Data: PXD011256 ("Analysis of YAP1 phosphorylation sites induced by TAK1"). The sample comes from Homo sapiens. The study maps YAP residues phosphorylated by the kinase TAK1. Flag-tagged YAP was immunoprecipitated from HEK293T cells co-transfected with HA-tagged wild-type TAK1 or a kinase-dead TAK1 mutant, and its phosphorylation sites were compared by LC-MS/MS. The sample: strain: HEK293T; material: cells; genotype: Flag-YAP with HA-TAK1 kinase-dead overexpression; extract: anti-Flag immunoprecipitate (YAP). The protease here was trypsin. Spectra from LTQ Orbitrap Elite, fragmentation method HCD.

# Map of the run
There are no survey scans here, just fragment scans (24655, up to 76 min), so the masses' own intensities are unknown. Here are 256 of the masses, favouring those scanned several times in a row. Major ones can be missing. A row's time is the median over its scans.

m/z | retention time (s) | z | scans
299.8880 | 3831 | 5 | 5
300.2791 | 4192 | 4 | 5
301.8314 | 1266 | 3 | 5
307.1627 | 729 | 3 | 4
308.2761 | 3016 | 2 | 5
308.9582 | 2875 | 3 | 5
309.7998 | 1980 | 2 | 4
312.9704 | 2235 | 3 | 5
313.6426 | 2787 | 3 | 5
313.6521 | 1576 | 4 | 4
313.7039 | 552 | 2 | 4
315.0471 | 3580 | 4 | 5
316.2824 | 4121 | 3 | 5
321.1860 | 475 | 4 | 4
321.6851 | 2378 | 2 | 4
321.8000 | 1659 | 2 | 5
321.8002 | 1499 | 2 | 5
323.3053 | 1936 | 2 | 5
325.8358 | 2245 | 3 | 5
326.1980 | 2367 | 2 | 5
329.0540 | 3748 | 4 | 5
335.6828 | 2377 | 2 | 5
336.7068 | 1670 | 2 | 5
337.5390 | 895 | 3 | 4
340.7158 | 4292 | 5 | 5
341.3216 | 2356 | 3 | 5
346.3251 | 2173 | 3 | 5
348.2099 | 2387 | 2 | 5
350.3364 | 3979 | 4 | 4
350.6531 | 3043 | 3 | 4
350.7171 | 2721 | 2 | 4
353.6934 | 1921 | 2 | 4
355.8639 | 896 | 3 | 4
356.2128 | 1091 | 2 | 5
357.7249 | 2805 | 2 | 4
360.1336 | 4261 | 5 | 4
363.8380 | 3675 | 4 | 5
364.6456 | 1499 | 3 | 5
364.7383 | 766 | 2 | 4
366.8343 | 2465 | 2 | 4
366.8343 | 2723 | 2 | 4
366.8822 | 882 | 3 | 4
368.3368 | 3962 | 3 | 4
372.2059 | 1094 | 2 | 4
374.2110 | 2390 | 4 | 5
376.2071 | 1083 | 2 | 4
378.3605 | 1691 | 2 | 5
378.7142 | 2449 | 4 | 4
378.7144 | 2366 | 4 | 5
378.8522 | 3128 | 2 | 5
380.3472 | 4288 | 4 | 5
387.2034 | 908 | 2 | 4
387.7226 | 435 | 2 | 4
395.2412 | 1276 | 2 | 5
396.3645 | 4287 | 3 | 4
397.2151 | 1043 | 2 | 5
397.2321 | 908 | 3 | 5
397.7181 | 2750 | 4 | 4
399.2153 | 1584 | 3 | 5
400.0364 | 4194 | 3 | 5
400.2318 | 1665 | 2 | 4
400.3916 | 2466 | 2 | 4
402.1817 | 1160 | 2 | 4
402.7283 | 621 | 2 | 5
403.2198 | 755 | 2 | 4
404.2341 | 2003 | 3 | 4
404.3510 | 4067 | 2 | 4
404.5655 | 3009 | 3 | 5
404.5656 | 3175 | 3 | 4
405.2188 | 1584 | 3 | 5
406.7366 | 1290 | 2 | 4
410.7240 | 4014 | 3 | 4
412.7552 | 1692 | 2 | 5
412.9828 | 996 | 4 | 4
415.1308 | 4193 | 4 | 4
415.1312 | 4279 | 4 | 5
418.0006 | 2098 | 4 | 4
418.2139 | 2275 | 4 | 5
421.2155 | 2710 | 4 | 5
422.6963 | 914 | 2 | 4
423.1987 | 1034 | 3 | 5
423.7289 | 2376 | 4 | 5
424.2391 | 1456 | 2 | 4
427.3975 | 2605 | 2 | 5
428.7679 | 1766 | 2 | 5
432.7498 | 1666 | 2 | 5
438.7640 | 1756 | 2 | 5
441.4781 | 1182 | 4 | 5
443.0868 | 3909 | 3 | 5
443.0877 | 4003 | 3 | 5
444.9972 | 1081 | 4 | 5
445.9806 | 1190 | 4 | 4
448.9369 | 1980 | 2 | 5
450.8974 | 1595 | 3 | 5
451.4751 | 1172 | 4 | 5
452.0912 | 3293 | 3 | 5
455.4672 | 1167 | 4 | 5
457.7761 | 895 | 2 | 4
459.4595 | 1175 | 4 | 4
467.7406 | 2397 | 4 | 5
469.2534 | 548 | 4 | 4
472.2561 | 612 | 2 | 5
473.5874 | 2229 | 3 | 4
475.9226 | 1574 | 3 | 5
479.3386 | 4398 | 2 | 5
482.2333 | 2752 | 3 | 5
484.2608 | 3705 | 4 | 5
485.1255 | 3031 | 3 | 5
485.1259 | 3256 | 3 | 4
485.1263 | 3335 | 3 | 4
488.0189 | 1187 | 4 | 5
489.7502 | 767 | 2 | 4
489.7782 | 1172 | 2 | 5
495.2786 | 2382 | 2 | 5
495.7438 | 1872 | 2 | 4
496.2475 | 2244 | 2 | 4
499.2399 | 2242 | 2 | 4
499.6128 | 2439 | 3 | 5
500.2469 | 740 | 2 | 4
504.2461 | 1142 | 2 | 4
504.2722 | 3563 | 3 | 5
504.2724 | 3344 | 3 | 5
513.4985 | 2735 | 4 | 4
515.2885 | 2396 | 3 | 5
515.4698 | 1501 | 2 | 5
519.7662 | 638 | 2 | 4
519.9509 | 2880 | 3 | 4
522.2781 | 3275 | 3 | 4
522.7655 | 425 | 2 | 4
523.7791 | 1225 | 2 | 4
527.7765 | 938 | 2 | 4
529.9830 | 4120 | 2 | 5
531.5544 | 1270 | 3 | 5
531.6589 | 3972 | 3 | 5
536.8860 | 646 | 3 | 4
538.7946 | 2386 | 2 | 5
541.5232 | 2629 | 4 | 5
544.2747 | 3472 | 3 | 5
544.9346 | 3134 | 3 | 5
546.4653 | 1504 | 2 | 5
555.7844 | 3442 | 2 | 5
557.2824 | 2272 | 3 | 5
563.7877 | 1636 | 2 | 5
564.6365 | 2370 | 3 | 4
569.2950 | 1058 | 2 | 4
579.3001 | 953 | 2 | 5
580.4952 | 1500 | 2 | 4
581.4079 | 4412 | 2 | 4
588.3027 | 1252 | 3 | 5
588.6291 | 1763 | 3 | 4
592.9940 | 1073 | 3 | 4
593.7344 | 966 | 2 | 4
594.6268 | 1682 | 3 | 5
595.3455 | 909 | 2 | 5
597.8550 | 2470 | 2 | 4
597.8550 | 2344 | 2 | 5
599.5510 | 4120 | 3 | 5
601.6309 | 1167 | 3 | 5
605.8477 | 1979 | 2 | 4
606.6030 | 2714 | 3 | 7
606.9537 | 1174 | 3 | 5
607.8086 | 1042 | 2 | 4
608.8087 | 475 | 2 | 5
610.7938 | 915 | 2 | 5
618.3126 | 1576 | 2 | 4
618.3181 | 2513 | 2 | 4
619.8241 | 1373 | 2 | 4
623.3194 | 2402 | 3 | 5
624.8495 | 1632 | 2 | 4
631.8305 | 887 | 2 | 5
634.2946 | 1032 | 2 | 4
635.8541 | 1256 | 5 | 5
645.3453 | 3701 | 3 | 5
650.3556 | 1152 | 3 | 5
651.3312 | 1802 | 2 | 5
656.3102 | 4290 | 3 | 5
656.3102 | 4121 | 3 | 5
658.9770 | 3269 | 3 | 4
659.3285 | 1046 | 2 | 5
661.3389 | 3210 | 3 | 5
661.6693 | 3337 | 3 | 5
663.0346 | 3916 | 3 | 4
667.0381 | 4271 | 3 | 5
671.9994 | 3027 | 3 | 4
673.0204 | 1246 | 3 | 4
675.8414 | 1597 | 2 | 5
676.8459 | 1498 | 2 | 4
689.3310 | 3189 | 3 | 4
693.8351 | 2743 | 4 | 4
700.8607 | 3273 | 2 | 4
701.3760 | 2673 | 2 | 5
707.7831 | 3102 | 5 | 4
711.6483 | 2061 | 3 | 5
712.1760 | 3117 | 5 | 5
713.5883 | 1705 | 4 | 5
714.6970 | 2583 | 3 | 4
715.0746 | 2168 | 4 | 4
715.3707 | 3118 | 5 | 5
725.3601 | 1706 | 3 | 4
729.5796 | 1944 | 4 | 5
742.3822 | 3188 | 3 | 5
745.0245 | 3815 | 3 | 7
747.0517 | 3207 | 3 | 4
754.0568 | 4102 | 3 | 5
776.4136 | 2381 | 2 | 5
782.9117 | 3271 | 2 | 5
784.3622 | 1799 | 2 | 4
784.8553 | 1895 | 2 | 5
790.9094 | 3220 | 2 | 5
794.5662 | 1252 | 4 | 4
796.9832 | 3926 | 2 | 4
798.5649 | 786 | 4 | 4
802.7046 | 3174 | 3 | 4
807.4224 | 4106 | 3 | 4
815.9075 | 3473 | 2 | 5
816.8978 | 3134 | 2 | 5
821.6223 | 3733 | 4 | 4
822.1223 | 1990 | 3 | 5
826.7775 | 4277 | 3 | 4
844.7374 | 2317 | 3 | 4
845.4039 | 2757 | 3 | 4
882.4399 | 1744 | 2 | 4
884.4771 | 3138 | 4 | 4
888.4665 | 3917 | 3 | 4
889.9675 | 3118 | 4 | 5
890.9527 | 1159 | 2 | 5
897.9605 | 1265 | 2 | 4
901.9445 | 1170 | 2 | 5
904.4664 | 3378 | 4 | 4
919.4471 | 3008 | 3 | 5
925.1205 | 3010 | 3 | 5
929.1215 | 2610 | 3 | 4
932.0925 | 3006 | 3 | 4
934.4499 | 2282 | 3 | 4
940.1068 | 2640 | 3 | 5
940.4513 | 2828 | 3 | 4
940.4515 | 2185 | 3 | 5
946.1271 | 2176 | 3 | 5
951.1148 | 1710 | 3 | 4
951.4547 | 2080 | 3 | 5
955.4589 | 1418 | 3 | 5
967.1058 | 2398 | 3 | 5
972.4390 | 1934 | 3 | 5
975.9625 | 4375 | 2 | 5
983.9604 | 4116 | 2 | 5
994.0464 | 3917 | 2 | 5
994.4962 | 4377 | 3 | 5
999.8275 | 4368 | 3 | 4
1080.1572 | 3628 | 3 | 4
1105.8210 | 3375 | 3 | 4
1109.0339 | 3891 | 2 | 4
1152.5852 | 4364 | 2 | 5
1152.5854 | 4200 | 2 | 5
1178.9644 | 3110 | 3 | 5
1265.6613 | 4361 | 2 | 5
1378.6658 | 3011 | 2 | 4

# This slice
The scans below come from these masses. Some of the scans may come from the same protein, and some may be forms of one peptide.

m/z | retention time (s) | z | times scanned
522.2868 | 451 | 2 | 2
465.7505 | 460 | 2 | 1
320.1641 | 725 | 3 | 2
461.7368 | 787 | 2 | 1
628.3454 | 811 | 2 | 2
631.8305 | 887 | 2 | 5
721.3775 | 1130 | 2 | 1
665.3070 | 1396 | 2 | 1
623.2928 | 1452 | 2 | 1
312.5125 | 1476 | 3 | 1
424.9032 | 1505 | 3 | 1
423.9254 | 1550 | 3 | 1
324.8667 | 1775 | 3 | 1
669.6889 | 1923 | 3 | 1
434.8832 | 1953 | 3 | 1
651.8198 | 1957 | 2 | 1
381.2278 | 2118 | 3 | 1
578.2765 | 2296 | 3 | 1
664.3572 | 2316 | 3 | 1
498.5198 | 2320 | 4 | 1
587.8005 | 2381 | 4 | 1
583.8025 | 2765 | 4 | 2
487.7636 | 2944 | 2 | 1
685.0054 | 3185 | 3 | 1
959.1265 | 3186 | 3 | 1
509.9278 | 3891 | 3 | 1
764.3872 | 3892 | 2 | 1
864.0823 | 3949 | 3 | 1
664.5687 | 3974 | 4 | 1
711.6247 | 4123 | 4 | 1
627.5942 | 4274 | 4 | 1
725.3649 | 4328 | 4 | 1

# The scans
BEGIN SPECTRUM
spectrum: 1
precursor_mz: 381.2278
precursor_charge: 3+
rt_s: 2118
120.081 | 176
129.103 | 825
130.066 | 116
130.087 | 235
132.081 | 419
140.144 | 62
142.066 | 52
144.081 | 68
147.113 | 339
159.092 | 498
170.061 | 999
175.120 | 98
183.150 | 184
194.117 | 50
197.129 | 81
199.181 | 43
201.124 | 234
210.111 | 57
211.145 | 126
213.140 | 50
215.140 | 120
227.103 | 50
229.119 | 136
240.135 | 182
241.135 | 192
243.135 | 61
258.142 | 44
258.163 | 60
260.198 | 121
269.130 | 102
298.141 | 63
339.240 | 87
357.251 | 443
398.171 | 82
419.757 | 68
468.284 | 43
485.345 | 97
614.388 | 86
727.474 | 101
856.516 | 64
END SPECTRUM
Top candidate: WVELEKPLK, 99%
Fragment ions:
147.11 y1
260.20 y2
357.25 y3
485.35 y4
614.39 y5
727.47 y6
856.52 y7
129.10 y1-H2O
130.09 y1-NH3
339.24 y3-H2O
419.76 y7-H2O++
258.16 a2
468.28 LEKP internal
159.09 W immonium

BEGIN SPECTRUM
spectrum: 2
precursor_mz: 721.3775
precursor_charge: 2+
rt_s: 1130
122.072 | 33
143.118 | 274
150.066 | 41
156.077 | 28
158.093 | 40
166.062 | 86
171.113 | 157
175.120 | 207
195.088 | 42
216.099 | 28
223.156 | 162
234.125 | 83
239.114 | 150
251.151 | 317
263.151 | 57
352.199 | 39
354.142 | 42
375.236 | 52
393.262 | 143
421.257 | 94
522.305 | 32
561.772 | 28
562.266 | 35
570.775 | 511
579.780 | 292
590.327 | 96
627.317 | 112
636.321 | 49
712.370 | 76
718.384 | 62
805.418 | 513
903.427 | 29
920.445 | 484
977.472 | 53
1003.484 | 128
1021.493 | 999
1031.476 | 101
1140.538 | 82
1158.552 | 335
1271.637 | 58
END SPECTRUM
Top candidate: GILHTDSQSQSLR, 99%
Fragment ions:
175.12 y1
375.24 y3
590.33 y5
718.38 y6
805.42 y7
920.45 y8
1021.49 y9
1158.55 y10
579.78 y10++
1271.64 y11
636.32 y11++
171.11 b2
421.26 b4
522.31 b5
158.09 y1-NH3
1003.48 y9-H2O
1140.54 y10-H2O
570.78 y10-H2O++
627.32 y11-H2O++
143.12 a2
393.26 a4
712.37 prec-H2O++
216.10 SQ internal
223.16 LH-CO internal
239.11 HT internal
251.15 LH internal
352.20 LHT internal
354.14 HTD internal

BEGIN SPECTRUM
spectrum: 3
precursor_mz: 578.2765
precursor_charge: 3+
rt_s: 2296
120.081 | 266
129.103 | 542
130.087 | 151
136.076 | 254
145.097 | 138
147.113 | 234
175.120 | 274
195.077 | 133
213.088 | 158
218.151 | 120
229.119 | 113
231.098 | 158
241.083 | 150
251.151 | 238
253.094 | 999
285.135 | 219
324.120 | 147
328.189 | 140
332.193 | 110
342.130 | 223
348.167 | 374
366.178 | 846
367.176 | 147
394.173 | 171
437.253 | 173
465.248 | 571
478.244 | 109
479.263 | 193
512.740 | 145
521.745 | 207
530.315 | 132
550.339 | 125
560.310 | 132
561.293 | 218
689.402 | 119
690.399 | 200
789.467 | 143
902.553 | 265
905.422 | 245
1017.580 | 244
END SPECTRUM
Top candidate: EETALFHTDDIENAK, 90%
Fragment ions:
147.11 y1
218.15 y2
332.19 y3
905.42 y8
521.75 y9++
129.10 y1-H2O
130.09 y1-NH3
512.74 y9-H2O++
241.08 b2-H2O
342.13 b3-H2O
231.10 a2
120.08 F immonium

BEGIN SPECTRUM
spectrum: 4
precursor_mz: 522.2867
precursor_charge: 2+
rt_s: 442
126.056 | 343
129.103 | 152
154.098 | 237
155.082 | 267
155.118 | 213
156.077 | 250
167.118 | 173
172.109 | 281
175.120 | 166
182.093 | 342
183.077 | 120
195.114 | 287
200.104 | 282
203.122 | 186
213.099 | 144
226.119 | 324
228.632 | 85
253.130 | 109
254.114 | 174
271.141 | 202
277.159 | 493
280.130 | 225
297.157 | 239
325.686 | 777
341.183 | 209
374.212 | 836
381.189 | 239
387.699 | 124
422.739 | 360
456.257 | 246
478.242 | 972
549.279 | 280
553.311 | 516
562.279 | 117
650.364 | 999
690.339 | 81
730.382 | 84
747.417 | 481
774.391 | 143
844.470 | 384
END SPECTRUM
Top candidate: QAPPPPPPSR, 99%
Fragment ions:
175.12 y1
456.26 y4
553.31 y5
277.16 y5++
650.36 y6
325.69 y6++
747.42 y7
374.21 y7++
844.47 y8
422.74 y8++
200.10 b2
297.16 b3
182.09 b2-H2O
183.08 b2-NH3
280.13 b3-NH3
172.11 a2
167.12 PP-CO internal
195.11 PP internal

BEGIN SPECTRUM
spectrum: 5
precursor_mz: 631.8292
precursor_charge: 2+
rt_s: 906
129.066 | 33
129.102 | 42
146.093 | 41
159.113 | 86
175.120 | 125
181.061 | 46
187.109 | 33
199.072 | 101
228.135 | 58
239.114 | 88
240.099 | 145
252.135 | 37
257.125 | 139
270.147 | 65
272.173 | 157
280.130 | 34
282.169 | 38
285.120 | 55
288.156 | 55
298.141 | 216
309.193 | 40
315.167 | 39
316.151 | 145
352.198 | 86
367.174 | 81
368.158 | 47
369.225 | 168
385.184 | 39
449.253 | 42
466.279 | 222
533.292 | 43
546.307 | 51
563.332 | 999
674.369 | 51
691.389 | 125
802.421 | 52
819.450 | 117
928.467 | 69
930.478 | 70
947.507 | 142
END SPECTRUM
Top candidate: (ac)-SSVQQQPPPPR, 99%
Fragment ions:
175.12 y1
272.17 y2
369.23 y3
466.28 y4
563.33 y5
282.17 y5++
691.39 y6
819.45 y7
947.51 y8
316.15 b3
352.20 y3-NH3
449.25 y4-NH3
546.31 y5-NH3
674.37 y6-NH3
802.42 y7-NH3
930.48 y8-NH3
199.07 b2-H2O
298.14 b3-H2O
288.16 a3
159.11 SV-CO internal
187.11 SV internal
228.14 VQ internal
257.13 QQ internal
315.17 SVQ internal
385.18 QQQ internal

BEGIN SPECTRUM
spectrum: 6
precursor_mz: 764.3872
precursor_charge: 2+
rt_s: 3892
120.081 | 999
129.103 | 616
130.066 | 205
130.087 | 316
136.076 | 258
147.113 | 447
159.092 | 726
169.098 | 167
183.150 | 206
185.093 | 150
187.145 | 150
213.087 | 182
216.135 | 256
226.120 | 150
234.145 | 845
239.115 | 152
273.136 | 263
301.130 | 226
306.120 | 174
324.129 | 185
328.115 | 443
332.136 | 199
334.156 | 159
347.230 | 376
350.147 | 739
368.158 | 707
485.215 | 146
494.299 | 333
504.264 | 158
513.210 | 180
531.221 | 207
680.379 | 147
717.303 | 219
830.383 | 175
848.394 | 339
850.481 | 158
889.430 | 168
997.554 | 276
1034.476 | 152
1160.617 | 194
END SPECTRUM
Top candidate: ETHYFGLWFLSK, 99%
Fragment ions:
147.11 y1
234.15 y2
347.23 y3
494.30 y4
680.38 y5
850.48 y7
997.55 y8
1160.62 y9
368.16 b3
531.22 b4
848.39 b7
1034.48 b8
129.10 y1-H2O
130.09 y1-NH3
216.14 y2-H2O
213.09 b2-H2O
350.15 b3-H2O
513.21 b4-H2O
717.30 b6-H2O
830.38 b7-H2O
239.12 TH internal
273.14 HY-CO internal
301.13 HY internal
334.16 WF internal
504.26 FGLW internal
120.08 F immonium
136.08 Y immonium
159.09 W immonium

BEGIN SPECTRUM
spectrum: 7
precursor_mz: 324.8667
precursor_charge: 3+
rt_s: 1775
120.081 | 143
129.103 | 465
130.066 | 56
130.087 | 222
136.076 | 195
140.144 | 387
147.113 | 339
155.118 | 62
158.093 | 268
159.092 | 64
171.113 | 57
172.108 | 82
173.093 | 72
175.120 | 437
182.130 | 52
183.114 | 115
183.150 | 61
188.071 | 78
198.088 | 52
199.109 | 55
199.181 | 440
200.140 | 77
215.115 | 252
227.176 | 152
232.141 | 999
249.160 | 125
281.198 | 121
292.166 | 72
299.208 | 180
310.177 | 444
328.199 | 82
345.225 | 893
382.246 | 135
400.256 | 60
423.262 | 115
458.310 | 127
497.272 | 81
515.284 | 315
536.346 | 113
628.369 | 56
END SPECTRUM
Top candidate: KAVTDLLGR, 99%
Fragment ions:
175.12 y1
232.14 y2
345.23 y3
458.31 y4
200.14 b2
299.21 b3
400.26 b4
515.28 b5
628.37 b6
158.09 y1-NH3
215.12 y2-NH3
328.20 y3-NH3
182.13 b2-H2O
183.11 b2-NH3
281.20 b3-H2O
382.25 b4-H2O
497.27 b5-H2O
171.11 AV internal
199.18 LL-CO internal
227.18 LL internal

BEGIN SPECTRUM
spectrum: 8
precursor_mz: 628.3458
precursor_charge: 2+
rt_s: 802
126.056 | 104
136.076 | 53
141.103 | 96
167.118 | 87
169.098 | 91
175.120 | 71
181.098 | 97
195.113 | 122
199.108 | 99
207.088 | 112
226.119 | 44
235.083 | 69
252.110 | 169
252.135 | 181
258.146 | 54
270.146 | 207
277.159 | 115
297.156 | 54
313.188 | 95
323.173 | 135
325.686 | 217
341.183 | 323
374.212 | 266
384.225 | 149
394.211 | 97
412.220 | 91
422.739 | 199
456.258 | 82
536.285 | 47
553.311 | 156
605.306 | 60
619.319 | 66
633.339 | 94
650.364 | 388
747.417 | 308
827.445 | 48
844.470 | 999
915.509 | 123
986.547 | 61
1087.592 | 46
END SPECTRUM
Top candidate: APTAAPPPPPPSR, 99%
Fragment ions:
175.12 y1
456.26 y4
553.31 y5
650.36 y6
325.69 y6++
747.42 y7
374.21 y7++
844.47 y8
422.74 y8++
915.51 y9
986.55 y10
1087.59 y11
169.10 b2
270.15 b3
341.18 b4
412.22 b5
536.29 y5-NH3
633.34 y6-NH3
827.45 y8-NH3
252.14 b3-H2O
323.17 b4-H2O
394.21 b5-H2O
141.10 a2
313.19 a4
384.23 a5
167.12 PP-CO internal
181.10 PT-H2O internal
195.11 PP internal
199.11 PT internal

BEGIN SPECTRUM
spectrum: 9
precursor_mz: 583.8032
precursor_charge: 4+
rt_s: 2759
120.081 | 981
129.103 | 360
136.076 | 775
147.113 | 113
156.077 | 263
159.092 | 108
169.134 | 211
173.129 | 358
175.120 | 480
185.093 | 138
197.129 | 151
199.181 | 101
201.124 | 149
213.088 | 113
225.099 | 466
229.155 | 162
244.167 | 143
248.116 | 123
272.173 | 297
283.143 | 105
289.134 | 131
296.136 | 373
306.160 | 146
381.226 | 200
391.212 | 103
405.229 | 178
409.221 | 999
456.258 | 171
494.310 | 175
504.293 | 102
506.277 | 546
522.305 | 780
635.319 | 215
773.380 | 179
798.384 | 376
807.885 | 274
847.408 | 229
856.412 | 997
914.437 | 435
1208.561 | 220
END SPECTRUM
Top candidate: HSAIIVPSYRPTPDYETVMR, 99%
Fragment ions:
175.12 y1
306.16 y2
405.23 y3
506.28 y4
635.32 y5
798.38 y6
1208.56 y10
807.89 y13++
856.41 y14++
225.10 b2
296.14 b3
409.22 b4
522.31 b5
289.13 y2-NH3
847.41 y14-H2O++
391.21 b4-H2O
504.29 b5-H2O
381.23 a4
494.31 a5
169.13 VP-CO internal
173.13 TV-CO internal
185.09 PS internal
197.13 VP internal
201.12 TV internal
213.09 PD internal
136.08 Y immonium

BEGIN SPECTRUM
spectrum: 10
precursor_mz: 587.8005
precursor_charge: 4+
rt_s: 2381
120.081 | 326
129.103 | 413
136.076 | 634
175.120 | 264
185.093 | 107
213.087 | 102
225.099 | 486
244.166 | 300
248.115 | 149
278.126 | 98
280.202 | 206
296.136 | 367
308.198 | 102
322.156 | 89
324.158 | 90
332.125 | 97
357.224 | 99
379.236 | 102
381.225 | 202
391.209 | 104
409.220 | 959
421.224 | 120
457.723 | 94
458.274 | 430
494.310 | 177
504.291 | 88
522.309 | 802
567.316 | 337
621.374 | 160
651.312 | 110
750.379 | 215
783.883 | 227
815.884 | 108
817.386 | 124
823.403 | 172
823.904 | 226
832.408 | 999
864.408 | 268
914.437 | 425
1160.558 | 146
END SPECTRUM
Compared with scan 9, the neutral mass is about 15.99 Da heavier. Recurring here: that scan's b2, b3, b4, b5 and y1. Shifted by that mass, divided by the ion's charge: that scan's y2 to 322.16, y3 to 421.22, y5 to 651.31, y13++ to 815.88, y14++ to 864.41.
Top candidate: HSAIIVPSYRPTPDYETVM(ox)R, 99%
Fragment ions:
175.12 y1
322.16 y2
421.22 y3
651.31 y5
815.88 y13++
864.41 y14++
225.10 b2
296.14 b3
409.22 b4
522.31 b5
621.37 b6
357.22 y3-CH4SO
458.27 y4-CH4SO
750.38 y6-CH4SO
1160.56 y10-CH4SO
783.88 y13-CH4SO++
832.41 y14-CH4SO++
278.13 b3-H2O
391.21 b4-H2O
504.29 b5-H2O
381.23 a4
494.31 a5
185.09 PS internal
213.09 PD internal
136.08 Y immonium

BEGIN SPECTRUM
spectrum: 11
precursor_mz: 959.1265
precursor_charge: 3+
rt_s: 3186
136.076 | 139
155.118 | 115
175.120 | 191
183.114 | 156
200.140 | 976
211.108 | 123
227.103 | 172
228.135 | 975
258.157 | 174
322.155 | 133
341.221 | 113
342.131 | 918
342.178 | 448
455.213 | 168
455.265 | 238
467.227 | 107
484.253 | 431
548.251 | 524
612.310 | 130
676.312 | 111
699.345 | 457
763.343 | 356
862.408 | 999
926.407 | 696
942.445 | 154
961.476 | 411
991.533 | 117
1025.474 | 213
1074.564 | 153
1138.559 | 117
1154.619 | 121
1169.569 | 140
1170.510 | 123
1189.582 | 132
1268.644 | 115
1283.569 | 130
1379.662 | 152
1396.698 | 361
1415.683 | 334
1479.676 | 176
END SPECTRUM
Top candidate: NLNIINTHAYNQPEDLVYSQPEM(ox)R, 99%
Fragment ions:
175.12 y1
322.16 y2
548.25 y4
676.31 y5
763.34 y6
926.41 y7
1025.47 y8
1138.56 y9
1479.68 y12
228.14 b2
342.18 b3
455.27 b4
991.53 b9
1268.64 b11
1396.70 b12
258.16 y2-CH4SO
484.25 y4-CH4SO
612.31 y5-CH4SO
699.35 y6-CH4SO
862.41 y7-CH4SO
961.48 y8-CH4SO
1074.56 y9-CH4SO
1189.58 y10-CH4SO
1415.68 y12-CH4SO
211.11 b2-NH3
200.14 a2
227.10 PE internal
341.22 LNI internal
342.13 PED internal
455.21 PEDL internal
136.08 Y immonium

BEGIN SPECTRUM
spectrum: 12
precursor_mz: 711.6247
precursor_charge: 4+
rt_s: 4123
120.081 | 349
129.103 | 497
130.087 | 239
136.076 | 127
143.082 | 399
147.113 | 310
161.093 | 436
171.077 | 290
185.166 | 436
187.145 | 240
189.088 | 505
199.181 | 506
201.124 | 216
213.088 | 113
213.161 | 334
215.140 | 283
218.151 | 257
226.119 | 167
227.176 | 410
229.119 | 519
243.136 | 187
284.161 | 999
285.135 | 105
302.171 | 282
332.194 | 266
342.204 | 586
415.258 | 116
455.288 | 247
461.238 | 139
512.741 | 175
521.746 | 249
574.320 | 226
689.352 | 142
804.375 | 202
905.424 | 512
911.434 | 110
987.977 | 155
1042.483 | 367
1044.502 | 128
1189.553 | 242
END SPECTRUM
Compared with scan 3, the neutral mass is about 1110.66 Da heavier. Shared peaks include that scan's y1, y2, y3, y8 and y9++.
Top candidate: STILVELINKEETALFHTDDIENAK, 99%
Fragment ions:
147.11 y1
218.15 y2
332.19 y3
461.24 y4
574.32 y5
689.35 y6
804.38 y7
905.42 y8
1042.48 y9
521.75 y9++
1189.55 y10
987.98 y17++
189.09 b2
302.17 b3
415.26 b4
129.10 y1-H2O
130.09 y1-NH3
201.12 y2-NH3
512.74 y9-H2O++
171.08 b2-H2O
284.16 b3-H2O
161.09 a2
185.17 LV-CO internal
187.15 TI-CO internal
199.18 IL-CO internal
213.16 LV internal
215.14 TI internal
227.18 IL internal
229.12 VE internal
243.14 EL internal
285.14 FH internal
342.20 LVE internal
455.29 ILVE internal
120.08 F immonium

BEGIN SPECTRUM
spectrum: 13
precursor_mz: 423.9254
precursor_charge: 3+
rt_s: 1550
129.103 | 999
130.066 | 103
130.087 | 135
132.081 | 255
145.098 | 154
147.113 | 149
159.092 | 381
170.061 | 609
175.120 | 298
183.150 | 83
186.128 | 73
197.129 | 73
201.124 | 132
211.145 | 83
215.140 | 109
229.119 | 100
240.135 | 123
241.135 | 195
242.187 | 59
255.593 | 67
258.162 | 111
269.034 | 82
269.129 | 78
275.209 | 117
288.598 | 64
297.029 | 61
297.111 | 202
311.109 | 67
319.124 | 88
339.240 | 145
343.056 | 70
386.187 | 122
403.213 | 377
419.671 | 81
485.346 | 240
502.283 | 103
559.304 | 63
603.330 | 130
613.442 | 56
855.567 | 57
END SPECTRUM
Relative to scan 1, this peptide measures about 128.09 Da heavier. The peaks in common include that scan's y1. Moved by the same mass: scan 1's y3 to 485.35 (y4 here), y4 to 613.44 (y5 here), y6 to 855.57 (y7 here).
Top candidate: WVELEKPLKK, 99%
Fragment ions:
147.11 y1
275.21 y2
485.35 y4
613.44 y5
855.57 y7
129.10 y1-H2O
130.09 y1-NH3
258.16 a2
159.09 W immonium

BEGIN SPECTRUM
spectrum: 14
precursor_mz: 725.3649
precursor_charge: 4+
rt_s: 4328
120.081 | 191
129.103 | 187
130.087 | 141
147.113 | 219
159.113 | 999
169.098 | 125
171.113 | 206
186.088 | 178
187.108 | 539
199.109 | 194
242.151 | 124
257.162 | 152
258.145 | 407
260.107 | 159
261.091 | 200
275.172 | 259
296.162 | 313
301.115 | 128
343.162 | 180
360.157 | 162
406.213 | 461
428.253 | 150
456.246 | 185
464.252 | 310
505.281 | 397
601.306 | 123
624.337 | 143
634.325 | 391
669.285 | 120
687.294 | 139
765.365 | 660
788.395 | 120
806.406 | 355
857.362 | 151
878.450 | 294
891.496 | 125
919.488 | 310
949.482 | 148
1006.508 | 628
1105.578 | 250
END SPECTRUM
Top candidate: SVADGQESTPPTPAPTSGIVGALMEVMQK, 90%
Fragment ions:
147.11 y1
275.17 y2
406.21 y3
505.28 y4
634.33 y5
765.37 y6
878.45 y7
949.48 y8
1006.51 y9
1105.58 y10
187.11 b2
258.15 b3
687.29 b7
129.10 y1-H2O
130.09 y1-NH3
257.16 y2-H2O
169.10 b2-H2O
669.29 b7-H2O
857.36 b9-H2O
159.11 a2
171.11 VA internal
186.09 GQ internal
199.11 TP internal
242.15 GAL internal
260.11 MQ internal
261.09 ME internal
296.16 TPP internal
301.12 DGQ internal
343.16 VADG internal
360.16 MEV internal
456.25 PTSGI internal
464.25 PPTPA internal

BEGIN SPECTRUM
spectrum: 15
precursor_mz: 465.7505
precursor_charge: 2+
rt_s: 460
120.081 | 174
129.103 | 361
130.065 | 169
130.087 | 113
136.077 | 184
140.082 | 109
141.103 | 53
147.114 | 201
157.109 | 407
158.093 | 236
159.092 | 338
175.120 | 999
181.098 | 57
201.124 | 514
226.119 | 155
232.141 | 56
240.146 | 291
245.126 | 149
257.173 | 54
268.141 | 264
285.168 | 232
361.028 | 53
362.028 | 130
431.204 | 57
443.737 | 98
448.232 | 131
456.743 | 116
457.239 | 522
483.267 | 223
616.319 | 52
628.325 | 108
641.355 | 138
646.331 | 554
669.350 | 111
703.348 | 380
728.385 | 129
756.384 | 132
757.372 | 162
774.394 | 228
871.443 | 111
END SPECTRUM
Top candidate: RQPTWSR, 99%
Fragment ions:
175.12 y1
448.23 y3
646.33 y5
774.39 y6
285.17 b2
483.27 b4
669.35 b5
756.38 b6
157.11 y1-H2O
158.09 y1-NH3
245.13 y2-NH3
431.20 y3-NH3
628.33 y5-H2O
757.37 y6-NH3
268.14 b2-NH3
257.17 a2
641.36 a5
728.39 a6
456.74 prec-H2O++
457.24 prec-NH3++
226.12 QP internal
159.09 W immonium

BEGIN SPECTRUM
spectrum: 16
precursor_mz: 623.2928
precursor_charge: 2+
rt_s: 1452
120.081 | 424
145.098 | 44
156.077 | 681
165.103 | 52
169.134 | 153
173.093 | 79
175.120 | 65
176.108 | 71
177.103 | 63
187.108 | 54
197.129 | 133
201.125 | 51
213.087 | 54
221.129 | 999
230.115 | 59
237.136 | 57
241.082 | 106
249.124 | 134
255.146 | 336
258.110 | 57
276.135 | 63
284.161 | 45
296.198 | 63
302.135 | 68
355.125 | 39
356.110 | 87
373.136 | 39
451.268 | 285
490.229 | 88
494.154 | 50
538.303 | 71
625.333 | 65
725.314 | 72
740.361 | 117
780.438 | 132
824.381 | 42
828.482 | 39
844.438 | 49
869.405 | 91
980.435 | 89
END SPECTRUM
Top candidate: TFQEDSSPVVH, 99%
Fragment ions:
156.08 y1
255.15 y2
451.27 y4
538.30 y5
625.33 y6
740.36 y7
869.41 y8
249.12 b2
237.14 y2-H2O
980.44 y9-NH3
490.23 y9-H2O++
221.13 a2
169.13 PV-CO internal
197.13 PV internal
230.12 QE-CO internal
258.11 QE internal
276.14 FQ internal
284.16 SPV internal
296.20 PVV internal
355.13 QED-H2O internal
373.14 QED internal
120.08 F immonium

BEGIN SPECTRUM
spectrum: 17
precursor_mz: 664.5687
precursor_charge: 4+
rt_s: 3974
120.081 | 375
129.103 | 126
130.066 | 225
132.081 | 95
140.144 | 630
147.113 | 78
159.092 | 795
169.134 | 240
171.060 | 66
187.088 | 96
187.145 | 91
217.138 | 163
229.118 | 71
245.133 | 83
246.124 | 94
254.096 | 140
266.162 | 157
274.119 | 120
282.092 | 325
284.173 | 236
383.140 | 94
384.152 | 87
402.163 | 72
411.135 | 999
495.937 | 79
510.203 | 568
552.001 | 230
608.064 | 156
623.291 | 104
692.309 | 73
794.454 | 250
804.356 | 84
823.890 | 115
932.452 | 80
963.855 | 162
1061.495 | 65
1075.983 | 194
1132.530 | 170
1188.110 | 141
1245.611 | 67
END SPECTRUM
Top candidate: unassigned

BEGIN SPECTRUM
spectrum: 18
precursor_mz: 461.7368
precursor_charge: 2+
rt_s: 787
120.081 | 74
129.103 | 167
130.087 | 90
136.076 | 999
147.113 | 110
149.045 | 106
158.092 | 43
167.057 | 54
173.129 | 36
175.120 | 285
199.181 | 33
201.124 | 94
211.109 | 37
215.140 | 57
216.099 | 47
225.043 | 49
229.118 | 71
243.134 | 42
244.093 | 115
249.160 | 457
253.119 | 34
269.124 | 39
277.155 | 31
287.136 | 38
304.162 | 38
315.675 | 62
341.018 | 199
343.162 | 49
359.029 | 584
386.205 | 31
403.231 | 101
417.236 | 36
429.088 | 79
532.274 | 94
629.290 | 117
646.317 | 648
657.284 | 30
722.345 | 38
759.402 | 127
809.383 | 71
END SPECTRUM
Top candidate: YINEVER, 99%
Fragment ions:
175.12 y1
304.16 y2
403.23 y3
532.27 y4
646.32 y5
759.40 y6
277.16 b2
158.09 y1-NH3
287.14 y2-NH3
386.21 y3-NH3
629.29 y5-NH3
249.16 a2
201.12 EV-CO internal
211.11 EV-H2O internal
216.10 NE-CO internal
229.12 EV internal
244.09 NE internal
343.16 NEV internal
136.08 Y immonium

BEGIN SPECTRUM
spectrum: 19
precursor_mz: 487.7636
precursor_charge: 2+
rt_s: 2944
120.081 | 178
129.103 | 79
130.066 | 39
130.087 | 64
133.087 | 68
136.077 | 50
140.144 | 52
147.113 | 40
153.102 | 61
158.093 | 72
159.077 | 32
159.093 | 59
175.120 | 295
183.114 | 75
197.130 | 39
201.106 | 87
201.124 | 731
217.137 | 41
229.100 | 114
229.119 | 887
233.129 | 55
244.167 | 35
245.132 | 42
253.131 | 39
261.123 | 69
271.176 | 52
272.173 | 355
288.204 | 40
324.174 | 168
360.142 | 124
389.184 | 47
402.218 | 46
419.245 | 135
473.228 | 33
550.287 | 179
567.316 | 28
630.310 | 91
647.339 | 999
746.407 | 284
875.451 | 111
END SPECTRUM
Top candidate: VEVPMMLR, 99%
Fragment ions:
175.12 y1
288.20 y2
419.25 y3
550.29 y4
647.34 y5
324.17 y5++
746.41 y6
875.45 y7
229.12 b2
158.09 y1-NH3
271.18 y2-NH3
402.22 y3-NH3
630.31 y5-NH3
201.12 a2
197.13 VP internal
201.11 PM-CO internal
217.14 ML-CO internal
229.10 PM internal
245.13 ML internal
360.14 PMM internal
473.23 PMML internal

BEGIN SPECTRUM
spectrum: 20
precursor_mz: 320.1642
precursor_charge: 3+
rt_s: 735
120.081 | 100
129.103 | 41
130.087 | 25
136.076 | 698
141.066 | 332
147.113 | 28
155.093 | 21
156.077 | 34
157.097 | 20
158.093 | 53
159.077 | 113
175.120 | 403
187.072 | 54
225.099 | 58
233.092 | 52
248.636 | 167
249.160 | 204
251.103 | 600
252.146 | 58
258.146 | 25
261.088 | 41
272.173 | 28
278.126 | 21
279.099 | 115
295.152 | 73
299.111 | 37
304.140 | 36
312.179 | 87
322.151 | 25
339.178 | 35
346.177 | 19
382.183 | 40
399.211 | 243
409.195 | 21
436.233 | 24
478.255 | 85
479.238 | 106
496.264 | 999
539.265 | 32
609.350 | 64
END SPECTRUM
Top candidate: ADYIPSHR, 99%
Fragment ions:
175.12 y1
312.18 y2
399.21 y3
496.26 y4
248.64 y4++
609.35 y5
187.07 b2
158.09 y1-NH3
295.15 y2-NH3
382.18 y3-NH3
478.26 y4-H2O
479.24 y4-NH3
159.08 a2
225.10 SH internal
251.10 DY-CO internal
279.10 DY internal
304.14 PSH-H2O internal
322.15 PSH internal
136.08 Y immonium

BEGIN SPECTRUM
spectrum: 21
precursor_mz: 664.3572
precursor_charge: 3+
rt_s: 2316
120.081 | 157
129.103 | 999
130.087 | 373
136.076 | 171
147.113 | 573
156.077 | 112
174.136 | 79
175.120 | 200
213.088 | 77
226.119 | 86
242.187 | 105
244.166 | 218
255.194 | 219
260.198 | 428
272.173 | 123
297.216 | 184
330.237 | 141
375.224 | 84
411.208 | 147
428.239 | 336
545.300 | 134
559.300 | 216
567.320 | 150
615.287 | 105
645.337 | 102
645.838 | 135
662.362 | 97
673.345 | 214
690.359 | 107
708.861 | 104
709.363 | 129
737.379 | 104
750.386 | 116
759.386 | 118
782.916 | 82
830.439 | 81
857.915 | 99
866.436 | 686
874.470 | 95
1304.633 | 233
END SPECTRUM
Top candidate: RRDPPNGPNLPMATVDIK, 90%
Fragment ions:
147.11 y1
260.20 y2
375.22 y3
874.47 y8
428.24 b3
559.30 b10++
673.35 b12++
708.86 b13++
759.39 b14++
866.44 b16++
129.10 y1-H2O
130.09 y1-NH3
242.19 y2-H2O
411.21 b3-NH3
750.39 b14-H2O++
857.92 b16-NH3++
213.09 DP internal
615.29 PMATVD internal
709.36 b13++ M+1

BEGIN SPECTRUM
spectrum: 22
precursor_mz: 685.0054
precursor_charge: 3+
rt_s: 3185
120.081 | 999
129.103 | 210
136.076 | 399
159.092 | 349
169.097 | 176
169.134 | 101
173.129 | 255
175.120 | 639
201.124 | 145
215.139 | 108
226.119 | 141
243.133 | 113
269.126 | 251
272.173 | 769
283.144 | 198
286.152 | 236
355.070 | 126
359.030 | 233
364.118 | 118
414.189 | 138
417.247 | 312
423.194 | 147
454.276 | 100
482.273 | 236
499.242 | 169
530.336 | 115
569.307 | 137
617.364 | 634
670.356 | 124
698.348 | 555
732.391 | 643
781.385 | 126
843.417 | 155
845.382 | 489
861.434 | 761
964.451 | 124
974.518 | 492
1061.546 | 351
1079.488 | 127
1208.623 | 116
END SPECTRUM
Top candidate: ERPVSEM(ox)FSLEDSIIER, 99%
Fragment ions:
175.12 y1
417.25 y3
530.34 y4
617.36 y5
732.39 y6
861.43 y7
974.52 y8
1061.55 y9
1208.62 y10
286.15 b2
482.27 b4
569.31 b5
698.35 b6
845.38 b7
423.19 b7++
1079.49 b9
843.42 y7-H2O
269.13 b2-NH3
781.39 b7-CH4SO
414.19 b7-H2O++
454.28 a4
670.36 a6
173.13 SL-CO internal
201.12 SL internal
215.14 LE-CO internal
243.13 LE internal
364.12 SEM(ox) internal
120.08 F immonium

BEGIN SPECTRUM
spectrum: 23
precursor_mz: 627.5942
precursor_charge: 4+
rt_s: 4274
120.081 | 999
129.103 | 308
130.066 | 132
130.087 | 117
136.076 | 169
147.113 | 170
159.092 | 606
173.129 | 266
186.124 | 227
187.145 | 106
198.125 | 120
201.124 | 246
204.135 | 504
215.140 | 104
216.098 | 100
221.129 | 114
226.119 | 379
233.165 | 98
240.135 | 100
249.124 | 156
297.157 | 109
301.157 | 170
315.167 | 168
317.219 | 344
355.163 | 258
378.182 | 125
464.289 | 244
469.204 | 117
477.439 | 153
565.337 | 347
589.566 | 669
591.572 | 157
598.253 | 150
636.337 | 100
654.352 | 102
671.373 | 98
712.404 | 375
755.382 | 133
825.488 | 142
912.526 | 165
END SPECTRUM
Top candidate: VTNVGSLLLTPQENESLFTFLGK, 99%
Fragment ions:
147.11 y1
204.14 y2
317.22 y3
464.29 y4
565.34 y5
712.40 y6
825.49 y7
912.53 y8
755.38 y13++
201.12 b2
315.17 b3
671.37 b7
129.10 y1-H2O
130.09 y1-NH3
186.12 y2-H2O
297.16 b3-H2O
654.35 b7-NH3
173.13 a2
187.15 LT-CO internal
198.13 PQ-CO internal
215.14 LT internal
216.10 TN internal
221.13 FT-CO internal
226.12 PQ internal
249.12 FT internal
355.16 PQE internal
469.20 PQEN internal
598.25 PQENE internal
120.08 F immonium

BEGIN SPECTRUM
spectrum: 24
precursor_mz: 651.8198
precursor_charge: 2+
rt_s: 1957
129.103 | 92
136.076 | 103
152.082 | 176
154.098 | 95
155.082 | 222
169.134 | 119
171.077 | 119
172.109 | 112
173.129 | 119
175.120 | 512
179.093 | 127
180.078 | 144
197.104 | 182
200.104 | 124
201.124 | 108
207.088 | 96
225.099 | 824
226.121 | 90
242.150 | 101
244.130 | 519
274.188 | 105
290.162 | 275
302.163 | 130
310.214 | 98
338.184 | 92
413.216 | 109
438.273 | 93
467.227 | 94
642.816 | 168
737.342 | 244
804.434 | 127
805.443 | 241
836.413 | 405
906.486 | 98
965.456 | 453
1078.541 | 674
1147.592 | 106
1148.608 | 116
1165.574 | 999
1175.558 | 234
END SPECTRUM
Top candidate: HSLEVMNSMVR, 99%
Fragment ions:
175.12 y1
274.19 y2
737.34 y6
836.41 y7
965.46 y8
1078.54 y9
1165.57 y10
225.10 b2
338.18 b3
467.23 b4
207.09 b2-H2O
197.10 a2
642.82 prec-H2O++
173.13 SL-CO internal
201.12 SL internal

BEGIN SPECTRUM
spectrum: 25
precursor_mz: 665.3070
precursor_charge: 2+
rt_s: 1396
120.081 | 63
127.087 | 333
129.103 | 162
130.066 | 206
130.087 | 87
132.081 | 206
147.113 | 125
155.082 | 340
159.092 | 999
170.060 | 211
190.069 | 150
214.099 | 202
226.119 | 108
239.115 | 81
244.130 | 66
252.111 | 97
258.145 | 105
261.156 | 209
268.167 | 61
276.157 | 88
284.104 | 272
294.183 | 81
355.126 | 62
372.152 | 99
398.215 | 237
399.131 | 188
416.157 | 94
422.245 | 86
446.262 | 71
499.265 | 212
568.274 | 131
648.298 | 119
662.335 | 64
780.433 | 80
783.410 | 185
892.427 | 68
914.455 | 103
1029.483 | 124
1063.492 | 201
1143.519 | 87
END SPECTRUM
Top candidate: WNDMGNITHNK, 99%
Fragment ions:
147.11 y1
261.16 y2
398.22 y3
499.27 y4
783.41 y7
914.46 y8
1029.48 y9
1143.52 y10
416.16 b3
129.10 y1-H2O
130.09 y1-NH3
244.13 y2-NH3
284.10 b2-NH3
399.13 b3-NH3
239.12 TH internal
252.11 HN internal
159.09 W immonium

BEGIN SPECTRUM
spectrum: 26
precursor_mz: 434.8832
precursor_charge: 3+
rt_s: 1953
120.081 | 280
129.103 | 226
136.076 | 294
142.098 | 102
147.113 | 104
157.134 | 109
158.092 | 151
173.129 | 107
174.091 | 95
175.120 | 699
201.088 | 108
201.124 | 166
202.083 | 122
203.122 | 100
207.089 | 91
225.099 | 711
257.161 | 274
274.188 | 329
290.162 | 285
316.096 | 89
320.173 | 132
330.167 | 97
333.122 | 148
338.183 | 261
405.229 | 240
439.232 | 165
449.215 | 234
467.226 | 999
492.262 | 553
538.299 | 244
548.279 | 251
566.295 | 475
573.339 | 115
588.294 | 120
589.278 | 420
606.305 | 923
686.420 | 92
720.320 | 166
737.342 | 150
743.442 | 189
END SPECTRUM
Same neutral mass as scan 24, at another charge and at about the same time. Recurring here: that scan's b2, b3, b4, y1, y2 and y6.
Top candidate: HSLEVMNSMVR, 99%
Fragment ions:
175.12 y1
274.19 y2
405.23 y3
492.26 y4
606.31 y5
737.34 y6
225.10 b2
338.18 b3
467.23 b4
566.30 b5
158.09 y1-NH3
257.16 y2-NH3
588.29 y5-H2O
589.28 y5-NH3
720.32 y6-NH3
207.09 b2-H2O
320.17 b3-H2O
449.22 b4-H2O
548.28 b5-H2O
439.23 a4
538.30 a5
173.13 SL-CO internal
201.12 SL internal
202.08 NS internal
330.17 SLE internal
333.12 MNS internal

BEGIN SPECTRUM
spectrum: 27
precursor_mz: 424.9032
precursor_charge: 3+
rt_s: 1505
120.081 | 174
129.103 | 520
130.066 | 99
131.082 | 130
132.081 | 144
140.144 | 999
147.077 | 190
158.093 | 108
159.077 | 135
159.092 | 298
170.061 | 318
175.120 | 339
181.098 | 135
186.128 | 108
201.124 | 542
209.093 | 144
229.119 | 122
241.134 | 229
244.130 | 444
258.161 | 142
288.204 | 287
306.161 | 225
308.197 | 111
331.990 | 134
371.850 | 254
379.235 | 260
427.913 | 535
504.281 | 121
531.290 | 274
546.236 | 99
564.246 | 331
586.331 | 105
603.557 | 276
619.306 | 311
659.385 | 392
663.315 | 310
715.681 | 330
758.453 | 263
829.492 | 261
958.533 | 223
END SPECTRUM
Top candidate: TGGVEAVKNELR, 99%
Fragment ions:
175.12 y1
288.20 y2
531.29 y4
659.39 y5
758.45 y6
829.49 y7
958.53 y8
586.33 y11++
159.08 b2
158.09 y1-NH3
131.08 a2

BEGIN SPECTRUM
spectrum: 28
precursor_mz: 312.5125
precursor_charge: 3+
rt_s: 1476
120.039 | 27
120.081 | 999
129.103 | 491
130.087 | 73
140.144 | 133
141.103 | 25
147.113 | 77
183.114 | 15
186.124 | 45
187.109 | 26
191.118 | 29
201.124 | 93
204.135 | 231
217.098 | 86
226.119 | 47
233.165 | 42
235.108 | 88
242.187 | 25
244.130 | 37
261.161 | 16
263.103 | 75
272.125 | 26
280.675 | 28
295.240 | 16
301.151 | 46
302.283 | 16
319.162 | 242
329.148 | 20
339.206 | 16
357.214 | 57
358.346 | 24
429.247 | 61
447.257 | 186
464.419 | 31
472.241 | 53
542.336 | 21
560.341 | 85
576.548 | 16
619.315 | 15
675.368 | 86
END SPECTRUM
Top candidate: IFDIKDGK, 99%
Fragment ions:
147.11 y1
204.14 y2
319.16 y3
447.26 y4
560.34 y5
280.68 y5++
675.37 y6
261.16 b2
129.10 y1-H2O
130.09 y1-NH3
186.12 y2-H2O
187.11 y2-NH3
301.15 y3-H2O
429.25 y4-H2O
542.34 y5-H2O
233.17 a2
235.11 FD-CO internal
242.19 IK internal
244.13 KD internal
263.10 FD internal
357.21 DIK internal
472.24 DIKD internal
120.08 F immonium

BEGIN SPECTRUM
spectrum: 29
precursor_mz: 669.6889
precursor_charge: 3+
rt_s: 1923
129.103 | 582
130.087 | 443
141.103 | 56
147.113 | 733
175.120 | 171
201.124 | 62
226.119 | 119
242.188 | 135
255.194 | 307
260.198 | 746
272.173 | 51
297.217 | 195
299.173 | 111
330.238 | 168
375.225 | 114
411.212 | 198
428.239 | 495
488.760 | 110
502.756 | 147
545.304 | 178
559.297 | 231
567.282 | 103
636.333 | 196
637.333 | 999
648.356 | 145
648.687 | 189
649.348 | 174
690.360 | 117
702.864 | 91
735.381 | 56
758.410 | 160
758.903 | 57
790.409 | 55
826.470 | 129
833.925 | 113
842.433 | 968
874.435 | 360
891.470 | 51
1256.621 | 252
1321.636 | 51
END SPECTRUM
Relative to scan 21, this peptide measures about 16.00 Da heavier. Shared peaks include that scan's b3, b10++, y1, y2 and y3. Shifted by that mass, divided by the ion's charge: that scan's b16++ to 874.44.
Top candidate: RRDPPNGPNLPM(ox)ATVDIK, 90%
Fragment ions:
147.11 y1
260.20 y2
375.23 y3
636.33 y12++
790.41 y15++
428.24 b3
502.76 b9++
559.30 b10++
874.44 b16++
129.10 y1-H2O
130.09 y1-NH3
242.19 y2-H2O
826.47 y8-CH4SO
758.41 y15-CH4SO++
411.21 b3-NH3
648.36 prec-CH4SO+++
648.69 prec-CH4SO+++ M+1

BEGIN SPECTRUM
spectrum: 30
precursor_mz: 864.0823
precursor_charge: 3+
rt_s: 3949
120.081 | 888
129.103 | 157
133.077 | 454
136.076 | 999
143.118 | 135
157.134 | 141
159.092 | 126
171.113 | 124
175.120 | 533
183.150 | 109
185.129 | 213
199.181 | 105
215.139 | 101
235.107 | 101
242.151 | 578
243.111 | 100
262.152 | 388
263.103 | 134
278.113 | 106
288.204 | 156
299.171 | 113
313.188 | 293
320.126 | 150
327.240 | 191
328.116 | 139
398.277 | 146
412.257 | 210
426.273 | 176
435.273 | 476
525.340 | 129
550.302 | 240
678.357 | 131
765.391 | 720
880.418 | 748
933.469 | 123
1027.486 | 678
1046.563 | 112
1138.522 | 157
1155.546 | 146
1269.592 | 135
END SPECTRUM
Top candidate: LAGLAVQADFGDYNQFDSQDFLR, 99%
Fragment ions:
175.12 y1
288.20 y2
435.27 y3
550.30 y4
678.36 y5
765.39 y6
880.42 y7
1027.49 y8
1155.55 y9
1269.59 y10
185.13 b2
242.15 b3
426.27 b5
525.34 b6
1138.52 y9-NH3
157.13 a2
398.28 a5
143.12 GL-CO internal
171.11 GL internal
235.11 DF-CO internal
243.11 NQ internal
263.10 DF internal
278.11 YN internal
299.17 AVQ internal
313.19 AGLA internal
320.13 DFG internal
412.26 LAVQ internal
120.08 F immonium
136.08 Y immonium

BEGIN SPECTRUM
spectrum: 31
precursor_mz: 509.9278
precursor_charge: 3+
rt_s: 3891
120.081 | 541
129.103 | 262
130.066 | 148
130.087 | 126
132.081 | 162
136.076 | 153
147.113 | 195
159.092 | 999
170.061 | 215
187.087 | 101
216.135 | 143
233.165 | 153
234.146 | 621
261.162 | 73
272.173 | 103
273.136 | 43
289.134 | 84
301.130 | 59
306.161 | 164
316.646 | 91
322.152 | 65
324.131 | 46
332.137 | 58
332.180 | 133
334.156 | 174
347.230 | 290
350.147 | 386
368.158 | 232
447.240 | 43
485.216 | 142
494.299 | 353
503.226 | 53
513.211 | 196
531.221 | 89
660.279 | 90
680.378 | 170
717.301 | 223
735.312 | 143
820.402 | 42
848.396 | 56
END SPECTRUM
The same neutral mass as scan 6, in a different charge state and at about the same time. Shared peaks include scan 6's b3, b4, b7, y1, y2, y3, y4 and y5.
Top candidate: ETHYFGLWFLSK, 99%
Fragment ions:
147.11 y1
234.15 y2
347.23 y3
494.30 y4
680.38 y5
368.16 b3
531.22 b4
735.31 b6
848.40 b7
129.10 y1-H2O
130.09 y1-NH3
216.14 y2-H2O
332.18 y5-NH3++
350.15 b3-H2O
513.21 b4-H2O
660.28 b5-H2O
717.30 b6-H2O
503.23 a4
820.40 a7
233.17 FL-CO internal
261.16 FL internal
273.14 HY-CO internal
301.13 HY internal
306.16 WF-CO internal
334.16 WF internal
447.24 LWF internal
120.08 F immonium
136.08 Y immonium
159.09 W immonium

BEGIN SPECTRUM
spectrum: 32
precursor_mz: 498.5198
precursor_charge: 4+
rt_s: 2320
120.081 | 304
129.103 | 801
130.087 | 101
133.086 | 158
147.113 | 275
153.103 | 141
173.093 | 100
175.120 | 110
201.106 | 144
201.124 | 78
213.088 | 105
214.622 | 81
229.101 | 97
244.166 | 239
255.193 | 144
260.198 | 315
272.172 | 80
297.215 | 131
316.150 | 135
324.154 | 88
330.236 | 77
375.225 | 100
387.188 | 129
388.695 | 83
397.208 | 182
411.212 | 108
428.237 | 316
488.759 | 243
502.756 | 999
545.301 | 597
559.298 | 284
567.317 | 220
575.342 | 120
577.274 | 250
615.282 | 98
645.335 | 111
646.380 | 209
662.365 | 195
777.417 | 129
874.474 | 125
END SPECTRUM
Same neutral mass as scan 21, in a different charge state and at about the same time. Recurring here: that scan's b3, b10++, y1, y2, y3 and y8.
Top candidate: RRDPPNGPNLPMATVDIK, 99%
Fragment ions:
147.11 y1
260.20 y2
375.23 y3
575.34 y5
646.38 y6
777.42 y7
874.47 y8
428.24 b3
214.62 b3++
397.21 b7++
502.76 b9++
559.30 b10++
129.10 y1-H2O
130.09 y1-NH3
411.21 b3-NH3
388.70 b7-NH3++
173.09 AT internal
201.11 PM-CO internal
201.12 TV internal
213.09 DP internal
229.10 PM internal
316.15 TVD internal
387.19 ATVD internal
577.27 PPNGPN internal
615.28 PMATVD internal

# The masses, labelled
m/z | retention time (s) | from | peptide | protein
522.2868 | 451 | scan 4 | QAPPPPPPSR | WASL
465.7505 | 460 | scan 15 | RQPTWSR | PTPN14
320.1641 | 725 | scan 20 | ADYIPSHR | PTPN14
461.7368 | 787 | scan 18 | YINEVER | PTPN14 (or a close relative)
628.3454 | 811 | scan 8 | APTAAPPPPPPSR | WASL
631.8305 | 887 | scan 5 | (ac)-SSVQQQPPPPR | WASL
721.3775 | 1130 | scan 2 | GILHTDSQSQSLR | PTPN14
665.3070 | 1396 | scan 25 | WNDMGNITHNK | PTPN14
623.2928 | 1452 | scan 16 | TFQEDSSPVVH | PTPN14
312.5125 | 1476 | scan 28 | IFDIKDGK | WASL
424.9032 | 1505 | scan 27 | TGGVEAVKNELR | WASL
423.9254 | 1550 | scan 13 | WVELEKPLKK | PTPN14
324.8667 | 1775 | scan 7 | KAVTDLLGR | WASL
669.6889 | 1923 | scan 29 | RRDPPNGPNLPM(ox)ATVDIK | WASL
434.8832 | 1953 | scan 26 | HSLEVMNSMVR | PTPN14
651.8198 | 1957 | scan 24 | HSLEVMNSMVR | PTPN14
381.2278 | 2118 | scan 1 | WVELEKPLK | PTPN14
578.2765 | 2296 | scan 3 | EETALFHTDDIENAK | PTPN14
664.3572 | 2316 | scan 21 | RRDPPNGPNLPMATVDIK | WASL
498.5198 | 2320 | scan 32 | RRDPPNGPNLPMATVDIK | WASL
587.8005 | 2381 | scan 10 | HSAIIVPSYRPTPDYETVM(ox)R | PTPN14
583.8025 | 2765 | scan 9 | HSAIIVPSYRPTPDYETVMR | PTPN14
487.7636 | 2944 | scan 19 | VEVPMMLR | PTPN14
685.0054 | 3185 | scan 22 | ERPVSEM(ox)FSLEDSIIER | PTPN14
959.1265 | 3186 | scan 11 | NLNIINTHAYNQPEDLVYSQPEM(ox)R | PTPN14
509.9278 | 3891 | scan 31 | ETHYFGLWFLSK | PTPN14
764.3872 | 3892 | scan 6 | ETHYFGLWFLSK | PTPN14
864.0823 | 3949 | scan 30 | LAGLAVQADFGDYNQFDSQDFLR | PTPN14
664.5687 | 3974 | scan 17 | unknown | -
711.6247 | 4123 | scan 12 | STILVELINKEETALFHTDDIENAK | PTPN14
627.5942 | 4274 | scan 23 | VTNVGSLLLTPQENESLFTFLGK | WASL
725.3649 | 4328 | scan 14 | SVADGQESTPPTPAPTSGIVGALMEVMQK | WASL

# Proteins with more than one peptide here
- Scans 1, 2, 3, 6, 9, 10, 11, 12, 13, 15, 16, 18, 19, 20, 22, 24, 25, 26, 30 and 31: 17 peptides of Tyrosine-protein phosphatase non-receptor type 14 (PTPN14, Q15678). These scans cover residues 58-69, 75-84, 141-163, 205-211, 254-289, 320-326, 423-450, 455-491, 608-618, 641-651, 827-843 and 1147-1154 of its 1187 residues. 1 of the peptides could also come from a close relative.
- Scans 4, 5, 7, 8, 14, 21, 23, 27, 28, 29 and 32: 9 peptides of Actin nucleation-promoting factor WASL (WASL, O00401). These scans cover residues 2-12, 14-36, 80-87, 132-140, 148-165, 262-273, 275-284, 317-329 and 449-477 of its 505 residues.